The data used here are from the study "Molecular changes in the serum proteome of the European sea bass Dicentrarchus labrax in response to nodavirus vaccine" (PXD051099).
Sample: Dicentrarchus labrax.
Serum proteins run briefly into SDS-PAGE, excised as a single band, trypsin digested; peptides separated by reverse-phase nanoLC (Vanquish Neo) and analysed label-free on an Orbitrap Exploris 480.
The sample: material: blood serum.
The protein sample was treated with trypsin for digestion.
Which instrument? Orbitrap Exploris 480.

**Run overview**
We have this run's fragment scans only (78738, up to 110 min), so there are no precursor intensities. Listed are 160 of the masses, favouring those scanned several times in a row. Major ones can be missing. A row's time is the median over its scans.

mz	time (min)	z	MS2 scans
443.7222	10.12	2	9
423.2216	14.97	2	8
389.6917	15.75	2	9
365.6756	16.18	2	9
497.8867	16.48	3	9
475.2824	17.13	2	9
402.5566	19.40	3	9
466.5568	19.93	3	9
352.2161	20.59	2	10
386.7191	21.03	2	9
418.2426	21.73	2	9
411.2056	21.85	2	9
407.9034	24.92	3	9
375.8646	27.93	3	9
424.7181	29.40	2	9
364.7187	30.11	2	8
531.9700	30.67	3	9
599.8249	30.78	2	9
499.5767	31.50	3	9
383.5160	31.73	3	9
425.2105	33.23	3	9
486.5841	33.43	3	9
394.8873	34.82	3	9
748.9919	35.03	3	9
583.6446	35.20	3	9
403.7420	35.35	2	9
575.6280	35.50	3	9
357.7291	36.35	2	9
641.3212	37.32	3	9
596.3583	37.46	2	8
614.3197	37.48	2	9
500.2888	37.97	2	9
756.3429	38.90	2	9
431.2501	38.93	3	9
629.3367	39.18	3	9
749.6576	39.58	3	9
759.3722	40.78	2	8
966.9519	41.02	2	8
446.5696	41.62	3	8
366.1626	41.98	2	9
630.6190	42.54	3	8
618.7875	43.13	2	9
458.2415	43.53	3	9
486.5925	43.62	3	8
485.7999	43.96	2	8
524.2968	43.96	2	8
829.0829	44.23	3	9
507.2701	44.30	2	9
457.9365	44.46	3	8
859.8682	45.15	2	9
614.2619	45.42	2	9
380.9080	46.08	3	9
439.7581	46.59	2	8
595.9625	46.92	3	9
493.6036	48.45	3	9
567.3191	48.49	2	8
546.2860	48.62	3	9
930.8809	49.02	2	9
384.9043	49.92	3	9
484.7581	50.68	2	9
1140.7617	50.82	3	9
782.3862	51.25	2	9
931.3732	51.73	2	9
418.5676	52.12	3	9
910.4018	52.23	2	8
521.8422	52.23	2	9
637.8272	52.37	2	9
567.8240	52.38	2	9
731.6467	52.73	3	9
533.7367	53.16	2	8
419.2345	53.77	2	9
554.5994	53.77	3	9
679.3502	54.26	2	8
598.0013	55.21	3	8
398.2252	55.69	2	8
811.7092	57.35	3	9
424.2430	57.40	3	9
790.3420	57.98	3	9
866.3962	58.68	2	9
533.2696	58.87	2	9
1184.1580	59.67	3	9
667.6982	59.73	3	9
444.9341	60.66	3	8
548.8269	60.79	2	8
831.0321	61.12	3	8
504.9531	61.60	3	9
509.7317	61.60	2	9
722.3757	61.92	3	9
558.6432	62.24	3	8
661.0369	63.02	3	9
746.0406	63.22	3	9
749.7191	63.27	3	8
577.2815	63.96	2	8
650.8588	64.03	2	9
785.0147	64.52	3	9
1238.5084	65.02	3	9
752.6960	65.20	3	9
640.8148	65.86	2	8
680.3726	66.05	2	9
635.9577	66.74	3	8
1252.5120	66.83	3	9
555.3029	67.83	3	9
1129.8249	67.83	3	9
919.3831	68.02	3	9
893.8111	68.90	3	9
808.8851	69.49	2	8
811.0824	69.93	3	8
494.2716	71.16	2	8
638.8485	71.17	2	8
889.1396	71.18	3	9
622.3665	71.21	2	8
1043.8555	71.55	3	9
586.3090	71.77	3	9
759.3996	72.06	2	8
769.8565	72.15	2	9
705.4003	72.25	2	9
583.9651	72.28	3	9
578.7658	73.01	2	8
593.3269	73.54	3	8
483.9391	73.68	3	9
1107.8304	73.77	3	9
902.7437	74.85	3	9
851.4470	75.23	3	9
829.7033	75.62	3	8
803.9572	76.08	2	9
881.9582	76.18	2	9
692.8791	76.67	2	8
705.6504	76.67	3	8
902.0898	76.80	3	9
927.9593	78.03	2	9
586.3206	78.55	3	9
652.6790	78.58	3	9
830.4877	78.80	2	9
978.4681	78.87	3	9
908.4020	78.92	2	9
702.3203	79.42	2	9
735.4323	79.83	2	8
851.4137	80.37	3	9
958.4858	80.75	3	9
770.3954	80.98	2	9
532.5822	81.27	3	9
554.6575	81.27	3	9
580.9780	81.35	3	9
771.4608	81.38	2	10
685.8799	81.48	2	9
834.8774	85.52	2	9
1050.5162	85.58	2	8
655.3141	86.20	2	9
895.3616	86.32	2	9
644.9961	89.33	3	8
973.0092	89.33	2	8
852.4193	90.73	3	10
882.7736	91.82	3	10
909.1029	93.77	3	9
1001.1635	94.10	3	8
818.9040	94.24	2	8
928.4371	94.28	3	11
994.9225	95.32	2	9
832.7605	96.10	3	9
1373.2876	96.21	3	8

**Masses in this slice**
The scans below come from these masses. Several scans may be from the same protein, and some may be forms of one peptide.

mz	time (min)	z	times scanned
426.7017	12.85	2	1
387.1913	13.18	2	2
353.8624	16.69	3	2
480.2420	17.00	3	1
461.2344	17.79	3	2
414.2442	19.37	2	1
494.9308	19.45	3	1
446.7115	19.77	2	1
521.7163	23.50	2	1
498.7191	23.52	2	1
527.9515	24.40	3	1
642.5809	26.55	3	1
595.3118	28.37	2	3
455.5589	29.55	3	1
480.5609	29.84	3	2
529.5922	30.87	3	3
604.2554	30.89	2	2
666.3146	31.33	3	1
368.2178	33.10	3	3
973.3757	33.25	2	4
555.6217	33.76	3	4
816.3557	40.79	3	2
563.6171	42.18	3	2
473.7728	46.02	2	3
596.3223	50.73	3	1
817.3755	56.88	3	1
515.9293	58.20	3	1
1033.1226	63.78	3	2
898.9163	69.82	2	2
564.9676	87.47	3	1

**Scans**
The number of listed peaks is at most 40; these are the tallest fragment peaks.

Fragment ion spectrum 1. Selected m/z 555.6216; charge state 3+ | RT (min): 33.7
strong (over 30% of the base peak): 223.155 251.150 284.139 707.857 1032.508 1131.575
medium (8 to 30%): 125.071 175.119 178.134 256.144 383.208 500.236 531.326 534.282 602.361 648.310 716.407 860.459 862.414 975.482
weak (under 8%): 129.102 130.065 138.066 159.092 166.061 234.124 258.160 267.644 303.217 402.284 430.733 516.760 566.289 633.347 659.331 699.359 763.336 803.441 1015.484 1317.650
Labelled peaks: 175.119 = y1 | 303.217 = y2 | 402.284 = y3 | 531.326 = y4 | 602.361 = y5 | 716.407 = y6 | 803.441 = y7 | 860.459 = y8 | 430.733 = y8++ | 975.482 = y9 | 1032.508 = y10 | 516.760 = y10++ | 1131.575 = y11 | 566.289 = y11++ | 1317.650 = y12 | 659.331 = y12++ | 707.857 = y13++ | 251.150 = b2 | 534.282 = b4 | 267.644 = b4++ | 633.347 = b5 | 862.414 = b8 | 1015.484 = y10-NH3 | 223.155 = a2 | 256.144 = int. PW-CO | 284.139 = int. PW | 383.208 = int. PWV | 159.092 = immonium W
Peptide: HLPWVGDGSNAEVKR
Confidence in the match: secure
Could also be: -
From: Macrophage stimulating 1 (mst1, A0A8P4K5J9)

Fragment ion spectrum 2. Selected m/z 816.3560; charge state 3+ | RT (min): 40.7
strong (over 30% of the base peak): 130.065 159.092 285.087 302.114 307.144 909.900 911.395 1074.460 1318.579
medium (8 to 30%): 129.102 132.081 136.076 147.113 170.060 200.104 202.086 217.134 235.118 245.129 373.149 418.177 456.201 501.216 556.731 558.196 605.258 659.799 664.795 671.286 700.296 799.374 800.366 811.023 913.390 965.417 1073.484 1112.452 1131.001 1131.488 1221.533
Labelled peaks: 147.113 = y1 | 307.144 = y2 | 700.296 = y5 | 911.395 = y7 | 456.201 = y7++ | 1074.460 = y8 | 1221.533 = y9 | 1318.579 = y10 | 659.799 = y10++ | 909.900 = y14++ | 1073.484 = y17++ | 1131.001 = y18++ | 302.114 = b2 | 373.149 = b3 | 129.102 = y1-H2O | 418.177 = y3-H2O | 965.417 = y15-NH3++ | 1112.452 = b9-NH3 | 556.731 = b9-NH3++ | 605.258 = b10-NH3++ | 200.104 = int. AQ | 217.134 = int. PF-CO | 235.118 = int. PH | 245.129 = int. PF | 136.076 = immonium Y | 159.092 = immonium W
Peptide: WDAQQPHEHPFYPNTYEC(cam)K
Confidence in the match: secure
Could also be: -
From: Macrophage stimulating 1 (mst1, A0A8P4K5J9)

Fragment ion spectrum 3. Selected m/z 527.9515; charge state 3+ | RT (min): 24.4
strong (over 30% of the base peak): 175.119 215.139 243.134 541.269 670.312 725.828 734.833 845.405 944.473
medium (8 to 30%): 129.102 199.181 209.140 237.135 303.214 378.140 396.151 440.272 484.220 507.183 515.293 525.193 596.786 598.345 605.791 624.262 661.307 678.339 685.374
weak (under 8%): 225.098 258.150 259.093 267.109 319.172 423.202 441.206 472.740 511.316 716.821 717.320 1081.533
Labelled peaks: 175.119 = y1 | 319.172 = y3 | 515.293 = y5 | 258.150 = y5++ | 678.339 = y12++ | 199.181 = a2
Peptide: LISHVMKEEPVGSR
Confidence in the match: probable
Could also be: -
From: L-lactate dehydrogenase (ldha, A0A8C4EFY2)

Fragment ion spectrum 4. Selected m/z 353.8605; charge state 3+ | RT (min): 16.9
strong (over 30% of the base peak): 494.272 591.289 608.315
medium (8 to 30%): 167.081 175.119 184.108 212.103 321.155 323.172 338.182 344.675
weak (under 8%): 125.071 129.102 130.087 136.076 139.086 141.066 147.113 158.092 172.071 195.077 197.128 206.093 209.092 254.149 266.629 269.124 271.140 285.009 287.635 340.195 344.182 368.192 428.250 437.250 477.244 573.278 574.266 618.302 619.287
Labelled peaks: 147.113 = y1 | 437.250 = y7++ | 129.102 = y1-H2O | 130.087 = y1-NH3 | 428.250 = y7-H2O++
Peptide: ADEEKQLVK
Confidence in the match: outside chance
Could also be: -
From: L-lactate dehydrogenase (ldha, A0A8C4EFY2), if the peptide is right

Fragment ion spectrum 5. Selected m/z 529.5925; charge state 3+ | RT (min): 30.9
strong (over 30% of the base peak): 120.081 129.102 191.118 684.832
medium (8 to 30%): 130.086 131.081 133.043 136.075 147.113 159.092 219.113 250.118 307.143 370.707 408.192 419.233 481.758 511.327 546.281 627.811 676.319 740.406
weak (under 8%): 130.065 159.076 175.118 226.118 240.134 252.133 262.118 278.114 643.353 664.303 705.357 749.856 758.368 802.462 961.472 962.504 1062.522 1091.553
Labelled peaks: 147.113 = y1 | 307.143 = y2 | 408.192 = y3 | 705.357 = y6 | 962.504 = y8 | 481.758 = y8++ | 1091.553 = y9 | 546.281 = y9++ | 627.811 = y10++ | 684.832 = y11++ | 758.368 = y12++ | 219.113 = b2 | 129.102 = y1-H2O | 130.086 = y1-NH3 | 676.319 = y11-NH3++ | 749.856 = y12-NH3++ | 191.118 = a2 | 250.118 = int. NY-CO | 262.118 = int. FN | 278.114 = int. NY | 120.081 = immonium F | 133.043 = immonium C(cam) | 136.075 = immonium Y
Peptide: AFNYETRPTVTC(cam)K
Confidence in the match: secure
Could also be: -
From: Macrophage stimulating 1 (mst1, A0A8P4K5J9)

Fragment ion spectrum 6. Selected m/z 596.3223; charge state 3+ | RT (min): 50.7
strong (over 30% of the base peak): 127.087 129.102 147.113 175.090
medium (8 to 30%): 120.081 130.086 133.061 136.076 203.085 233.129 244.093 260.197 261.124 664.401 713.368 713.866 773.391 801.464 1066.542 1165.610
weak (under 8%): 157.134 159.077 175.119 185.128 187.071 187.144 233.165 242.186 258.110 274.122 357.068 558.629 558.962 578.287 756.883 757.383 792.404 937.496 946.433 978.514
Labelled peaks: 147.113 = y1 | 260.197 = y2 | 664.401 = y6 | 801.464 = y7 | 773.391 = y14++ | 558.629 = y15+++ | 242.186 = b2 | 129.102 = y1-H2O | 130.086 = y1-NH3 | 258.110 = int. GEA | 120.081 = immonium F | 558.962 = y15+++ isotope
Peptide: LKGEAMDLQHGSLFLK
Confidence in the match: probable
Could also be: -
From: L-lactate dehydrogenase (ldha, A0A8C4EFY2)
Probable co-eluting peptide: AMASPYVEEYKEQLK [z=3] - 203.085 = b2 | 274.122 = b3 | 937.496 = y7 | 1066.542 = y8 | 1165.610 = y9

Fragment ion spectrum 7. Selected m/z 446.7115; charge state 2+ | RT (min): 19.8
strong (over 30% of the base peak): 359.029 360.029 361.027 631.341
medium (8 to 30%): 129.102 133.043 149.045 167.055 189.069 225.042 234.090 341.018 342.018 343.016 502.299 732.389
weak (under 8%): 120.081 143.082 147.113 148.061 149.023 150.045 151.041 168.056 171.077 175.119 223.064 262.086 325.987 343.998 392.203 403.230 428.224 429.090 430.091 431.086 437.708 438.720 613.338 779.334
Labelled peaks: 148.061 = y1 | 403.230 = y3 | 502.299 = y4 | 631.341 = y5 | 732.389 = y6 | 262.086 = b2 | 133.043 = a1 | 234.090 = a2 | 437.708 = precursor-H2O++
Peptide: C(cam)TEVRVE
Confidence in the match: secure
Could also be: -
From: Macrophage stimulating 1 (mst1, A0A8P4K5J9)

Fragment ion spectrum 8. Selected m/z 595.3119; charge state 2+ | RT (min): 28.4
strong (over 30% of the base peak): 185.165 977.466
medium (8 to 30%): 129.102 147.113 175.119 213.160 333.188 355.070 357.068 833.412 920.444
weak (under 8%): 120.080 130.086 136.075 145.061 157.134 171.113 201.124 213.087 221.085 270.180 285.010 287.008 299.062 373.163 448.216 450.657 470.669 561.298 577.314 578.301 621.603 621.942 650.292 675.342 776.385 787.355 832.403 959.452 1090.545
Labelled peaks: 175.119 = y1 | 333.188 = y3 | 448.216 = y4 | 561.298 = y5 | 675.342 = y6 | 776.385 = y7 | 833.412 = y8 | 920.444 = y9 | 977.466 = y10 | 1090.545 = y11 | 213.160 = b2 | 270.180 = b3 | 959.452 = y10-H2O | 185.165 = a2 | 145.061 = int. GS | 171.113 = int. IG
Peptide: VIGSGTNLDSAR
Confidence in the match: secure
Could also be: -
From: L-lactate dehydrogenase (ldha, A0A8C4EFY2)

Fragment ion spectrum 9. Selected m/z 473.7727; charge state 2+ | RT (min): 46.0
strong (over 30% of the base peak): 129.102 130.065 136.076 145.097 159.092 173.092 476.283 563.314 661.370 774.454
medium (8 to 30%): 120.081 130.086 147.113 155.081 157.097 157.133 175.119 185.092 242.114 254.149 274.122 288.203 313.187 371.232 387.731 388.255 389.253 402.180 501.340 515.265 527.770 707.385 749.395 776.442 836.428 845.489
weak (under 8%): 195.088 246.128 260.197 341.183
Labelled peaks: 147.113 = y1 | 260.197 = y2 | 388.255 = y3 | 501.340 = y4 | 661.370 = y5 | 774.454 = y6 | 387.731 = y6++ | 845.489 = y7 | 173.092 = b2 | 129.102 = y1-H2O | 130.086 = y1-NH3 | 371.232 = y3-NH3 | 155.081 = b2-H2O | 145.097 = a2 | 246.128 = int. LC(cam)-CO | 274.122 = int. LC(cam) | 402.180 = int. C(cam)LQ | 515.265 = int. LC(cam)LQ
Peptide: TALC(cam)LQIK
Confidence in the match: secure
Could also be: -
From: Macrophage stimulating 1 (mst1, A0A8P4K5J9)

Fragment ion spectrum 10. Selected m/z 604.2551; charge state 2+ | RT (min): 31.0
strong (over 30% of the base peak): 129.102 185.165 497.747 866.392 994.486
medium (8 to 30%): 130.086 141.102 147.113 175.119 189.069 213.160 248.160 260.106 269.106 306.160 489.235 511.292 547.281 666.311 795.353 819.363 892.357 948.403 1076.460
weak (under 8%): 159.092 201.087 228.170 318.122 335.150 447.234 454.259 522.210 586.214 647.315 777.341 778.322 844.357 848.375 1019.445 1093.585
Labelled peaks: 147.113 = y1 | 447.234 = y3 | 647.315 = y5 | 819.363 = y7 | 948.403 = y8 | 1019.445 = y9 | 1076.460 = y10 | 189.069 = b2 | 260.106 = b3 | 129.102 = y1-H2O | 130.086 = y1-NH3 | 159.092 = immonium W
Peptide: MGAEGDAENWK
Confidence in the match: secure
Could also be: -
From: L-lactate dehydrogenase (ldha, A0A8C4EFY2)

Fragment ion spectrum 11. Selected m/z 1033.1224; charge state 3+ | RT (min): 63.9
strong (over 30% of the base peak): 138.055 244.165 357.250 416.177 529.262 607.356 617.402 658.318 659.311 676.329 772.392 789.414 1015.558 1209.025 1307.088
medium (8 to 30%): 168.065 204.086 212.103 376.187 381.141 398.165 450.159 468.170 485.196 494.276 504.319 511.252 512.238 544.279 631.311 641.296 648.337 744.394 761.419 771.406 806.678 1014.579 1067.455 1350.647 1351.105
Labelled peaks: 1067.455 = y17++ | 1209.025 = y19++ | 1307.088 = y21++ | 212.103 = b2 | 398.165 = b4 | 485.196 = b5 | 381.141 = b4-NH3 | 468.170 = b5-NH3
Peptide: NPDASPVPWC(cam)YTTDTEVERENC(cam)EISK
Confidence in the match: uncertain
Could also be: -
From: Macrophage stimulating 1 (mst1, A0A8P4K5J9), if the peptide is right

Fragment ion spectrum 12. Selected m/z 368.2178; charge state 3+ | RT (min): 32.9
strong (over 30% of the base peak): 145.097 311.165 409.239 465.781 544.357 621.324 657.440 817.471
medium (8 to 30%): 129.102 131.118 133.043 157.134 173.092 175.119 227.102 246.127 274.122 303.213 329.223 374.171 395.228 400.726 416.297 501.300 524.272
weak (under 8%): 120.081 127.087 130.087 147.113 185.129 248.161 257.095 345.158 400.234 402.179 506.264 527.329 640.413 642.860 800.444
Compared with scan 9, this peptide measures about 156.10 Da heavier. Shared peaks include scan 9's b2. Moved by the same mass: scan 9's y1 to 303.213 (y2 here), y2 to 416.297 (y3 here), y3 to 544.357 (y4 here), y4 to 657.440 (y5 here), y5 to 817.471 (y6 here).
Labelled peaks: 175.119 = y1 | 303.213 = y2 | 416.297 = y3 | 544.357 = y4 | 657.440 = y5 | 329.223 = y5++ | 817.471 = y6 | 409.239 = y6++ | 465.781 = y7++ | 501.300 = y8++ | 173.092 = b2 | 527.329 = y4-NH3 | 640.413 = y5-NH3 | 400.726 = y6-NH3++ | 145.097 = a2 | 157.134 = int. AL-CO | 185.129 = int. AL | 246.127 = int. LC(cam)-CO | 274.122 = int. LC(cam) | 345.158 = int. ALC(cam) | 402.179 = int. C(cam)LQ | 133.043 = immonium C(cam)
Peptide: TALC(cam)LQIKR
Confidence in the match: secure
Could also be: -
From: Macrophage stimulating 1 (mst1, A0A8P4K5J9)

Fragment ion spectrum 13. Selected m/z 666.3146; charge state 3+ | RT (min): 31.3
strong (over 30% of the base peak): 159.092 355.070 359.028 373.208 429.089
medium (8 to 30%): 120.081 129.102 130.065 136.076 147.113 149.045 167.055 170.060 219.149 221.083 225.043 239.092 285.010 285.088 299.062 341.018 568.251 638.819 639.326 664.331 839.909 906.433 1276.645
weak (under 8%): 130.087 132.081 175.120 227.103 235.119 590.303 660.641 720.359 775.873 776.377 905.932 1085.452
Labelled peaks: 147.113 = y1 | 373.208 = y3 | 664.331 = y5 | 590.303 = y9++ | 1276.645 = y10 | 638.819 = y10++ | 720.359 = y11++ | 905.932 = y14++ | 129.102 = y1-H2O | 130.087 = y1-NH3 | 775.873 = y12-NH3++ | 839.909 = y13-NH3++ | 660.641 = precursor-NH3+++ | 136.076 = immonium Y | 159.092 = immonium W | 639.326 = y10++ isotope | 776.377 = y12-NH3++ isotope | 906.433 = y14++ isotope
Peptide: WDQQYPHQHIYQPEK
Confidence in the match: secure
Could also be: -
From: Macrophage stimulating 1 (mst1, A0A8P4K5J9)

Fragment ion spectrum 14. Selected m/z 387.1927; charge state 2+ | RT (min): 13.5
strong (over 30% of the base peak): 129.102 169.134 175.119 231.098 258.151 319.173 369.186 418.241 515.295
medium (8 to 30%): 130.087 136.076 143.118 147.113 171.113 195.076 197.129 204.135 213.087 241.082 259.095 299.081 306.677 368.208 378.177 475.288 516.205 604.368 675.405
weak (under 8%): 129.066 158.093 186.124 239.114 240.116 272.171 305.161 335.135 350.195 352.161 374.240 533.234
Against scan 3, this peptide measures about 808.46 Da lighter. Shared peaks include that scan's y1, y3, y5 and y5++.
Labelled peaks: 175.119 = y1 | 319.173 = y3 | 418.241 = y4 | 515.295 = y5 | 258.151 = y5++ | 259.095 = b2 | 158.093 = y1-NH3 | 241.082 = b2-H2O | 231.098 = a2 | 169.134 = int. PV-CO | 197.129 = int. PV
Peptide: EEPVGSR
Confidence in the match: favoured
Could also be: -
From: L-lactate dehydrogenase (ldha, A0A8C4EFY2), if the peptide is right

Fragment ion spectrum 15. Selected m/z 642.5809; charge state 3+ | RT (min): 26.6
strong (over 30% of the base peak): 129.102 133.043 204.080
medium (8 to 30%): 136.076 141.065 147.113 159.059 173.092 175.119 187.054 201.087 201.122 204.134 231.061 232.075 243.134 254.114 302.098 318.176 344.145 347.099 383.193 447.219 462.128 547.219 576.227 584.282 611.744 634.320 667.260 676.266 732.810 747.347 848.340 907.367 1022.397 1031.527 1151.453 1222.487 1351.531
Labelled peaks: 147.113 = y1 | 204.134 = y2 | 318.176 = y3 | 447.219 = y4 | 584.282 = y5 | 747.347 = y6 | 907.367 = y7 | 1022.397 = y8 | 1151.453 = y9 | 576.227 = y9++ | 1222.487 = y10 | 611.744 = y10++ | 1351.531 = y11 | 676.266 = y11++ | 732.810 = y12++ | 232.075 = b2 | 347.099 = b3 | 462.128 = b4 | 129.102 = y1-H2O | 667.260 = y11-H2O++ | 133.043 = a1 | 204.080 = a2 | 173.092 = int. EA-CO | 201.087 = int. EA | 231.061 = int. DD | 243.134 = int. IE | 302.098 = int. ADD | 344.145 = int. DDI | 136.076 = immonium Y
Peptide: C(cam)ADDIEAEDC(cam)YHENGK
Confidence in the match: secure
Could also be: -
From: Macrophage stimulating 1 (mst1, A0A8P4K5J9)

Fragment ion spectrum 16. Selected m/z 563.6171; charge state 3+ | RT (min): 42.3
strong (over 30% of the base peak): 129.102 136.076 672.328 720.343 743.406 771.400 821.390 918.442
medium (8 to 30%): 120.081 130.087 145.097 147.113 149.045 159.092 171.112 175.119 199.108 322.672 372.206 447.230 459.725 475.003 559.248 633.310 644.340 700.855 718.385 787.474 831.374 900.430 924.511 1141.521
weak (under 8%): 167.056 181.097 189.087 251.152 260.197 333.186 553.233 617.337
Labelled peaks: 175.119 = y1 | 333.186 = y3 | 447.230 = y4 | 633.310 = y5 | 720.343 = y6 | 821.390 = y7 | 918.442 = y8 | 459.725 = y8++ | 559.248 = b5 | 672.328 = b6 | 771.400 = b7 | 900.430 = y8-H2O | 189.087 = a2 | 644.340 = a6 | 743.406 = a7 | 171.112 = int. PT-CO | 181.097 = int. PT-H2O | 199.108 = int. PT | 159.092 = immonium W
Peptide: SEGRELVPTSWNSAR
Confidence in the match: secure
Could also be: -
From: Macrophage stimulating 1 (mst1, A0A8P4K5J9)

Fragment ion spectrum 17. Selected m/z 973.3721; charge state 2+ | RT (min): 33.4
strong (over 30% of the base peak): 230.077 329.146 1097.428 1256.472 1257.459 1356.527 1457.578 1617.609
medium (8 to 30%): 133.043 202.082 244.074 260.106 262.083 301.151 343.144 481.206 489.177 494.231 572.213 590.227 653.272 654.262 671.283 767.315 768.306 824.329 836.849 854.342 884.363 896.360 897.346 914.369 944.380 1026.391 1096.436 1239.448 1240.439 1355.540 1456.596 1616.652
Labelled peaks: none
Peptide: not identified
Some peaks fit a peptide that may have been co-isolated: NDVC(cam)TVC(cam)AEENC(cam)SMQK [z=2] - 230.077 = b2 | 329.146 = b3 | 489.177 = b4 | 590.227 = b5 | 653.272 = y5 | 767.315 = y6 | 896.360 = y7 | 1096.436 = y9 | 1256.472 = y10 | 1355.540 = y11 | 1456.596 = y12

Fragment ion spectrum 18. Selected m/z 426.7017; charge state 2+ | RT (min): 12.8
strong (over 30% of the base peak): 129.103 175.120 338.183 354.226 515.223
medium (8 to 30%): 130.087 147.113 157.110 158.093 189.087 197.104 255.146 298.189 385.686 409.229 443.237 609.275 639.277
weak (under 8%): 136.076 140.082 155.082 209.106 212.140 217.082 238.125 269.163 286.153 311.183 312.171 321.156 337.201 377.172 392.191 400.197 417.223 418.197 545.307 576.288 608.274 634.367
Labelled peaks: 175.120 = y1 | 338.183 = y2 | 639.277 = y5 | 400.197 = b4 | 515.223 = b5 | 157.110 = y1-H2O | 158.093 = y1-NH3 | 321.156 = y2-NH3 | 197.104 = b2-NH3 | 136.076 = immonium Y
Peptide: GRGEDYR
Confidence in the match: secure
Could also be: -
From: Macrophage stimulating 1 (mst1, A0A8P4K5J9)

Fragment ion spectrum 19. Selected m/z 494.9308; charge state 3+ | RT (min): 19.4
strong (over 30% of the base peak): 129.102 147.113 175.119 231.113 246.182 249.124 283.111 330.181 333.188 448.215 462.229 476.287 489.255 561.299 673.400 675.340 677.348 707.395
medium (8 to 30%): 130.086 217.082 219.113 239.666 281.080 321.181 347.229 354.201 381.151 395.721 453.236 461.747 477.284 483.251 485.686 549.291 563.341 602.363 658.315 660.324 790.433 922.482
Against scan 8, the neutral mass is about 293.16 Da heavier. Shared peaks include scan 8's y1, y3, y4, y5 and y6. Shifted by that mass: that scan's b3 to 563.341 (b5 here).
Labelled peaks: 175.119 = y1 | 333.188 = y3 | 448.215 = y4 | 561.299 = y5 | 675.340 = y6 | 563.341 = b5 | 707.395 = b7 | 354.201 = b7++ | 922.482 = b9 | 461.747 = b9++ | 658.315 = y6-NH3 | 790.433 = b8-H2O | 395.721 = b8-H2O++ | 453.236 = b9-NH3++ | 489.255 = precursor-NH3+++
Peptide: HRVIGSGTNLDSAR
Confidence in the match: secure
Could also be: -
From: L-lactate dehydrogenase (ldha, A0A8C4EFY2)

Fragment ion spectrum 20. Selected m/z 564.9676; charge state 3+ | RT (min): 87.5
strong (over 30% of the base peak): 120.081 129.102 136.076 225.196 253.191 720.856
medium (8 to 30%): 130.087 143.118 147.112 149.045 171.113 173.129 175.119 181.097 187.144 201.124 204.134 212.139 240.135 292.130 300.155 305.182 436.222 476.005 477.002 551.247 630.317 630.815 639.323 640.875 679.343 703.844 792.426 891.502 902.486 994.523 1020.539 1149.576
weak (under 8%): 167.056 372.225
Labelled peaks: 175.119 = y1 | 792.426 = b8 | 1020.539 = b10 | 1149.576 = b11
Peptide: VPVGDQPVDIEQQIR
Confidence in the match: outside chance
Could also be: KVLNESMKSTAQTAGK, outside chance
Different peptides fit this precursor.
From: Interferon-induced GTP-binding protein Mx (dnm3b, A0A8P4KAP0), if the peptide is right

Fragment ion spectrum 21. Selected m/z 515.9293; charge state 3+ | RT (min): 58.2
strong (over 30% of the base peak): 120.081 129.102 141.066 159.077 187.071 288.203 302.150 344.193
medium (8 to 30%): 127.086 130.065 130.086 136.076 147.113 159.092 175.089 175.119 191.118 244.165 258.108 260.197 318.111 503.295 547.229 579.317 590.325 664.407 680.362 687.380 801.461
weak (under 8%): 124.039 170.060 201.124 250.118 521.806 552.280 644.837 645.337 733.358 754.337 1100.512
Against scan 6, the neutral mass is about 241.18 Da lighter. The peaks in common include scan 6's y1, y2, y6 and y7.
Labelled peaks: 147.113 = y1 | 260.197 = y2 | 664.407 = y6 | 801.461 = y7 | 521.806 = y9++ | 579.317 = y10++ | 644.837 = y11++ | 680.362 = y12++ | 187.071 = b2 | 258.108 = b3 | 129.102 = y1-H2O | 130.086 = y1-NH3 | 159.077 = a2 | 318.111 = int. AMD | 120.081 = immonium F | 645.337 = y11++ isotope
Peptide: GEAMDLQHGSLFLK
Confidence in the match: secure
Could also be: -
From: L-lactate dehydrogenase (ldha, A0A8C4EFY2)

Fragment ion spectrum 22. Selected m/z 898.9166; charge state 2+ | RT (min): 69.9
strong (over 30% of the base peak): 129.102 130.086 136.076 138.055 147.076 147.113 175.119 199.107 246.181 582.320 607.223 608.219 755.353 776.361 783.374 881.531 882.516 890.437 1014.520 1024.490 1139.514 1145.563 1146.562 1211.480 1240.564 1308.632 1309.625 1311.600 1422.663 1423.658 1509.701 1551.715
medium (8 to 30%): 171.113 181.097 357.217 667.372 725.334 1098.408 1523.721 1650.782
Labelled peaks: 175.119 = y1 | 725.334 = y5 | 1024.490 = y8 | 1139.514 = y9 | 1240.564 = y10 | 1311.600 = y11 | 1509.701 = y13 | 755.353 = y13++ | 136.076 = immonium Y
Peptide: WTPTATN(deam)GLELNYC(cam)R
Confidence in the match: secure
Could also be: -
From: Macrophage stimulating 1 (mst1, A0A8P4K5J9)

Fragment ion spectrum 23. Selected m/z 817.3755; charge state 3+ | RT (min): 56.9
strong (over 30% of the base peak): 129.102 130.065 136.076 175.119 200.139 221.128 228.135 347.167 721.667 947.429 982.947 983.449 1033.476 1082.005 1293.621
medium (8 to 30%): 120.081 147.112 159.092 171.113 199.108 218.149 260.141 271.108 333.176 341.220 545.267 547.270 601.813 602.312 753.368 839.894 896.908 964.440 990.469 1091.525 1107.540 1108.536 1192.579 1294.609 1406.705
Labelled peaks: 175.119 = y1 | 347.167 = y3 | 839.894 = y14++ | 896.908 = y15++ | 947.429 = y16++ | 982.947 = y17++ | 1033.476 = y18++ | 1082.005 = y19++ | 721.667 = y19+++ | 260.141 = a2 | 136.076 = immonium Y | 159.092 = immonium W | 983.449 = y17++ isotope
Peptide: WTPTATNGLELNYC(cam)RNPDGDR
Confidence in the match: probable
Could also be: -
From: Macrophage stimulating 1 (mst1, A0A8P4K5J9)

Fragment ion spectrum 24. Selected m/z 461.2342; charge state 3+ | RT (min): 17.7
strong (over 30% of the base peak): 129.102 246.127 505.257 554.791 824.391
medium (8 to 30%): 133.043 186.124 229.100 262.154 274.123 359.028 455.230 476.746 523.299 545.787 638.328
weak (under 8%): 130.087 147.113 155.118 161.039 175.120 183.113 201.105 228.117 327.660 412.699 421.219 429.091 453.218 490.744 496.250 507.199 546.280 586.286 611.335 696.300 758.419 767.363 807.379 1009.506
Labelled peaks: 147.113 = y1 | 523.299 = y4 | 262.154 = y4++ | 638.328 = y5 | 767.363 = y6 | 824.391 = y7 | 412.699 = y7++ | 476.746 = y8++ | 1009.506 = y9 | 505.257 = y9++ | 554.791 = y10++ | 611.335 = y11++ | 274.123 = b2 | 129.102 = y1-H2O | 130.087 = y1-NH3 | 186.124 = y2-H2O | 496.250 = y9-H2O++ | 545.787 = y10-H2O++ | 546.280 = y10-NH3++ | 133.043 = a1 | 246.127 = a2 | 455.230 = precursor-H2O+++
Peptide: C(cam)IVGKGEDYRGK
Confidence in the match: secure
Could also be: -
From: Macrophage stimulating 1 (mst1, A0A8P4K5J9)

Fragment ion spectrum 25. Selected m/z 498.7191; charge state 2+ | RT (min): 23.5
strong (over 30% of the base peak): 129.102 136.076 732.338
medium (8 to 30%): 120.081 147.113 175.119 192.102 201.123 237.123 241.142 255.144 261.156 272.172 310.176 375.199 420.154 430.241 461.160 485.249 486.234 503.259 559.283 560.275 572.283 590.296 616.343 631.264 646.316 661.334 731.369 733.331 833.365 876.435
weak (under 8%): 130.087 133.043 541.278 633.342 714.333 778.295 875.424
Labelled peaks: 147.113 = y1 | 310.176 = y2 | 560.275 = y4 | 833.365 = y7 | 129.102 = y1-H2O | 130.087 = y1-NH3 | 237.123 = a2 | 136.076 = immonium Y
Peptide: YTGDSYYK
Confidence in the match: secure
Could also be: -
From: Ig-like domain-containing protein (A0A8P4GDD3)
Probable co-eluting peptide: KITC(cam)SAVDIQNNK [z=3] - 261.156 = y2 | 375.199 = y3 | 503.259 = y4 | 590.296 = b5 | 616.343 = y5 | 661.334 = b6 | 731.369 = y6 | 875.424 = b8

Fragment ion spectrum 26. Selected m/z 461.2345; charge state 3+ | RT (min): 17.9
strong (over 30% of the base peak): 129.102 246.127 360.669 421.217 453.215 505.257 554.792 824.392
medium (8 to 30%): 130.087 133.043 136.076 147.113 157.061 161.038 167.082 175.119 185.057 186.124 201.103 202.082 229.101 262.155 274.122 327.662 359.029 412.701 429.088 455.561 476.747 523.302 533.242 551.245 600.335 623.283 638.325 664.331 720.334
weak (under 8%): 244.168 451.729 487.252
Same precursor as scan 24 and at about the same time. The peaks in common include scan 24's y4, y4++, y5, y7, y7++, y8++, y9++ and y10++.
Labelled peaks: 147.113 = y1 | 523.302 = y4 | 262.155 = y4++ | 638.325 = y5 | 824.392 = y7 | 412.701 = y7++ | 476.747 = y8++ | 505.257 = y9++ | 554.792 = y10++ | 274.122 = b2 | 129.102 = y1-H2O | 130.087 = y1-NH3 | 186.124 = y2-H2O | 133.043 = a1 | 246.127 = a2 | 455.561 = precursor-NH3+++ | 136.076 = immonium Y
Peptide: C(cam)IVGKGEDYRGK
Confidence in the match: secure
Could also be: -
From: Macrophage stimulating 1 (mst1, A0A8P4K5J9)

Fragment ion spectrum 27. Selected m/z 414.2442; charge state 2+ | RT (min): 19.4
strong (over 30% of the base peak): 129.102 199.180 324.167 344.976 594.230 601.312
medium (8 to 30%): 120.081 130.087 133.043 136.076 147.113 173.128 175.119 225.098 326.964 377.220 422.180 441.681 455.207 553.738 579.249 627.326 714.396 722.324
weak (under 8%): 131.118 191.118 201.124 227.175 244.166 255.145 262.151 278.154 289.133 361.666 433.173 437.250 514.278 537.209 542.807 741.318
Labelled peaks: 147.113 = y1 | 278.154 = y2 | 377.220 = y3 | 514.278 = y4 | 601.312 = y5 | 714.396 = y6 | 227.175 = b2 | 129.102 = y1-H2O | 130.087 = y1-NH3 | 199.180 = a2 | 324.167 = int. SHV | 437.250 = int. ISHV | 455.207 = int. SHVM
Peptide: LISHVMK
Confidence in the match: secure
Could also be: -
From: L-lactate dehydrogenase (ldha, A0A8C4EFY2)

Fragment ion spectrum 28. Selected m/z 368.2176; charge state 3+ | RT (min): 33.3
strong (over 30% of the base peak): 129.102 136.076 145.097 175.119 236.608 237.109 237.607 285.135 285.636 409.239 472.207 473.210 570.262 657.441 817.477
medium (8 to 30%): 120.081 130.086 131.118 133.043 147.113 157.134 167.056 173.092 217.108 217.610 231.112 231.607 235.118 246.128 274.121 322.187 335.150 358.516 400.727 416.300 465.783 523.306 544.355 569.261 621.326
Same precursor as scan 12 and at about the same time. The peaks in common include that scan's b2, y1, y3, y4, y5, y6, y6++ and y7++.
Labelled peaks: 175.119 = y1 | 416.300 = y3 | 544.355 = y4 | 657.441 = y5 | 817.477 = y6 | 409.239 = y6++ | 465.783 = y7++ | 173.092 = b2 | 400.727 = y6-NH3++ | 145.097 = a2 | 133.043 = immonium C(cam)
Peptide: TALC(cam)LQIKR
Confidence in the match: secure
Could also be: -
From: Macrophage stimulating 1 (mst1, A0A8P4K5J9)

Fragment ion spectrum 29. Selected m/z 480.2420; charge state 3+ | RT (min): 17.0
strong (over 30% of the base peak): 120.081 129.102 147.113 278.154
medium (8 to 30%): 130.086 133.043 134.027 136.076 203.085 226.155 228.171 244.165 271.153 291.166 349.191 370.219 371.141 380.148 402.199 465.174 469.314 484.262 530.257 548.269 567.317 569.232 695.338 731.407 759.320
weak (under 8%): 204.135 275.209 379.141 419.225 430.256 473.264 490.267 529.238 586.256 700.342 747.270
Labelled peaks: 147.113 = y1 | 275.209 = y2 | 567.317 = y4 | 271.153 = b2 | 370.219 = b3 | 484.262 = b4 | 759.320 = b6 | 129.102 = y1-H2O | 130.086 = y1-NH3 | 133.043 = immonium C(cam) | 136.076 = immonium Y
Peptide: RNVNC(cam)DLYEKK
Confidence in the match: secure
Could also be: -
From: Macrophage stimulating 1 (mst1, A0A8P4K5J9)

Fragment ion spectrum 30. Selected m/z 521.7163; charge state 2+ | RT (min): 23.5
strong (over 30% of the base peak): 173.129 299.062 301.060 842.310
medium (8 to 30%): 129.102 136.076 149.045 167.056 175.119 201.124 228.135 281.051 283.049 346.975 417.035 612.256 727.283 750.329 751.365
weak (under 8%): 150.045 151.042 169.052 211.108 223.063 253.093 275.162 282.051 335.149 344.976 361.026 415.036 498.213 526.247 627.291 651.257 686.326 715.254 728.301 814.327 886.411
Labelled peaks: 175.119 = y1 | 335.149 = y2 | 498.213 = y3 | 612.256 = y4 | 727.283 = y5 | 842.310 = y6 | 201.124 = b2 | 173.129 = a2 | 136.076 = immonium Y
Peptide: SLDDNYC(cam)R
Confidence in the match: secure
Could also be: -
From: Macrophage stimulating 1 (mst1, A0A8P4K5J9)

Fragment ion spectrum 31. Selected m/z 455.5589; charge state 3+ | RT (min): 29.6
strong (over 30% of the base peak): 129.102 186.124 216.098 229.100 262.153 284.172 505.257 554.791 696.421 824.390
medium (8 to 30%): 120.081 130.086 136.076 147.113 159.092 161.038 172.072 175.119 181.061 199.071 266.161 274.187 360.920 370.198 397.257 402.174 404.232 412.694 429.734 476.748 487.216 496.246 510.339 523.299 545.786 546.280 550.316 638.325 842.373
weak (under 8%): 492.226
Compared with scan 24, this peptide measures about 17.03 Da lighter. The peaks in common include that scan's y4, y4++, y5, y7, y7++, y8++, y9++ and y10++.
Labelled peaks: 147.113 = y1 | 523.299 = y4 | 262.153 = y4++ | 638.325 = y5 | 824.390 = y7 | 412.694 = y7++ | 476.748 = y8++ | 505.257 = y9++ | 554.791 = y10++ | 370.198 = y10+++ | 842.373 = b8 | 129.102 = y1-H2O | 130.086 = y1-NH3 | 186.124 = y2-H2O | 545.786 = y10-H2O++ | 546.280 = y10-NH3++ | 229.100 = a2 | 136.076 = immonium Y
Peptide: C(pyrocam)IVGKGEDYRGK
Confidence in the match: favoured
Could also be: -
From: Macrophage stimulating 1 (mst1, A0A8P4K5J9), if the peptide is right

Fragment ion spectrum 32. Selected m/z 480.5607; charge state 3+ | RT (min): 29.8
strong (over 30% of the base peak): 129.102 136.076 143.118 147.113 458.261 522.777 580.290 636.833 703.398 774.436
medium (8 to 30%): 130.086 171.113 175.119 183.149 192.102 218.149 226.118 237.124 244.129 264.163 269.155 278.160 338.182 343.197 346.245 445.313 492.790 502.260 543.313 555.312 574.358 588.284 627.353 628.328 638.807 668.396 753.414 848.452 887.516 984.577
Labelled peaks: 147.113 = y1 | 753.414 = y6 | 502.260 = y8++ | 588.284 = y10++ | 638.807 = y11++ | 129.102 = y1-H2O | 130.086 = y1-NH3 | 237.124 = a2 | 136.076 = immonium Y
Peptide: YTGDSYYKDSLK
Confidence in the match: probable
Could also be: -
From: Ig-like domain-containing protein (A0A8P4GDD3)
Probable co-eluting peptide: NKITPLAEEVKAK [z=3] - 218.149 = y2 | 346.245 = y3 | 445.313 = y4 | 574.358 = y5 | 703.398 = y6 | 774.436 = y7 | 887.516 = y8 | 984.577 = y9

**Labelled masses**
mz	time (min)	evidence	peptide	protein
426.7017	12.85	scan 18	GRGEDYR	mst1
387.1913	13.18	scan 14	EEPVGSR (uncertain)	ldha, if the peptide is right
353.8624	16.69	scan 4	ADEEKQLVK (only a guess)	ldha, if the peptide is right
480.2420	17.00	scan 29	RNVNC(cam)DLYEKK	mst1
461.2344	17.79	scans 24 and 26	C(cam)IVGKGEDYRGK	mst1
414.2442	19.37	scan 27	LISHVMK	ldha
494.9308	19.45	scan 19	HRVIGSGTNLDSAR	ldha
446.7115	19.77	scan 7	C(cam)TEVRVE	mst1
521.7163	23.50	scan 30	SLDDNYC(cam)R	mst1
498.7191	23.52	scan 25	YTGDSYYK	Ig-like domain-containing protein (A0A8P4GDD3)
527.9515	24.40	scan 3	LISHVMKEEPVGSR	ldha
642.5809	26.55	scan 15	C(cam)ADDIEAEDC(cam)YHENGK	mst1
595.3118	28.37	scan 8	VIGSGTNLDSAR	ldha
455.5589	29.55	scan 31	C(pyrocam)IVGKGEDYRGK (uncertain)	mst1, if the peptide is right
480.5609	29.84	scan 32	YTGDSYYKDSLK	Ig-like domain-containing protein (A0A8P4GDD3)
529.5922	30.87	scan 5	AFNYETRPTVTC(cam)K	mst1
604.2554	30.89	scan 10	MGAEGDAENWK	ldha
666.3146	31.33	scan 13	WDQQYPHQHIYQPEK	mst1
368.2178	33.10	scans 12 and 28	TALC(cam)LQIKR	mst1
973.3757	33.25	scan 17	not assigned	-
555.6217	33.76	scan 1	HLPWVGDGSNAEVKR	mst1
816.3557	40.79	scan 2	WDAQQPHEHPFYPNTYEC(cam)K	mst1
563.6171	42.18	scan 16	SEGRELVPTSWNSAR	mst1
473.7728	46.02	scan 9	TALC(cam)LQIK	mst1
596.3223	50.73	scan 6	LKGEAMDLQHGSLFLK	ldha
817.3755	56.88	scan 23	WTPTATNGLELNYC(cam)RNPDGDR	mst1
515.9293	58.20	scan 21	GEAMDLQHGSLFLK	ldha
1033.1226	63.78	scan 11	NPDASPVPWC(cam)YTTDTEVERENC(cam)EISK (uncertain)	mst1, if the peptide is right
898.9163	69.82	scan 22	WTPTATN(deam)GLELNYC(cam)R	mst1
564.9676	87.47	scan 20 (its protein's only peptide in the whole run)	VPVGDQPVDIEQQIR (only a guess)	dnm3b, if the peptide is right (rests on one peptide)

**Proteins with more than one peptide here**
- Scans 1, 2, 5, 7, 9, 12, 13, 15, 16, 18, 22, 23, 24, 26, 28, 29 and 30: 15 peptides of Macrophage stimulating 1 (mst1, A0A8P4K5J9). These scans cover residues 85-99, 123-160, 166-177, 200-220, 271-285, 290-297, 324-330, 344-350, 365-383 and 410-434 of its 766 residues. Scans 11 and 31 may belong here too.
- Scans 3, 6, 8, 10, 19, 21 and 27: 7 peptides of L-lactate dehydrogenase (ldha, A0A8C4EFY2). These scans cover residues 15-28, 66-81, 164-177 and 226-236 of its 340 residues. Scans 4 and 14 may belong here too.
- Scans 25 and 32: 2 peptides of Ig-like domain-containing protein (A0A8P4GDD3). These scans cover residues 85-96 of its 132 residues.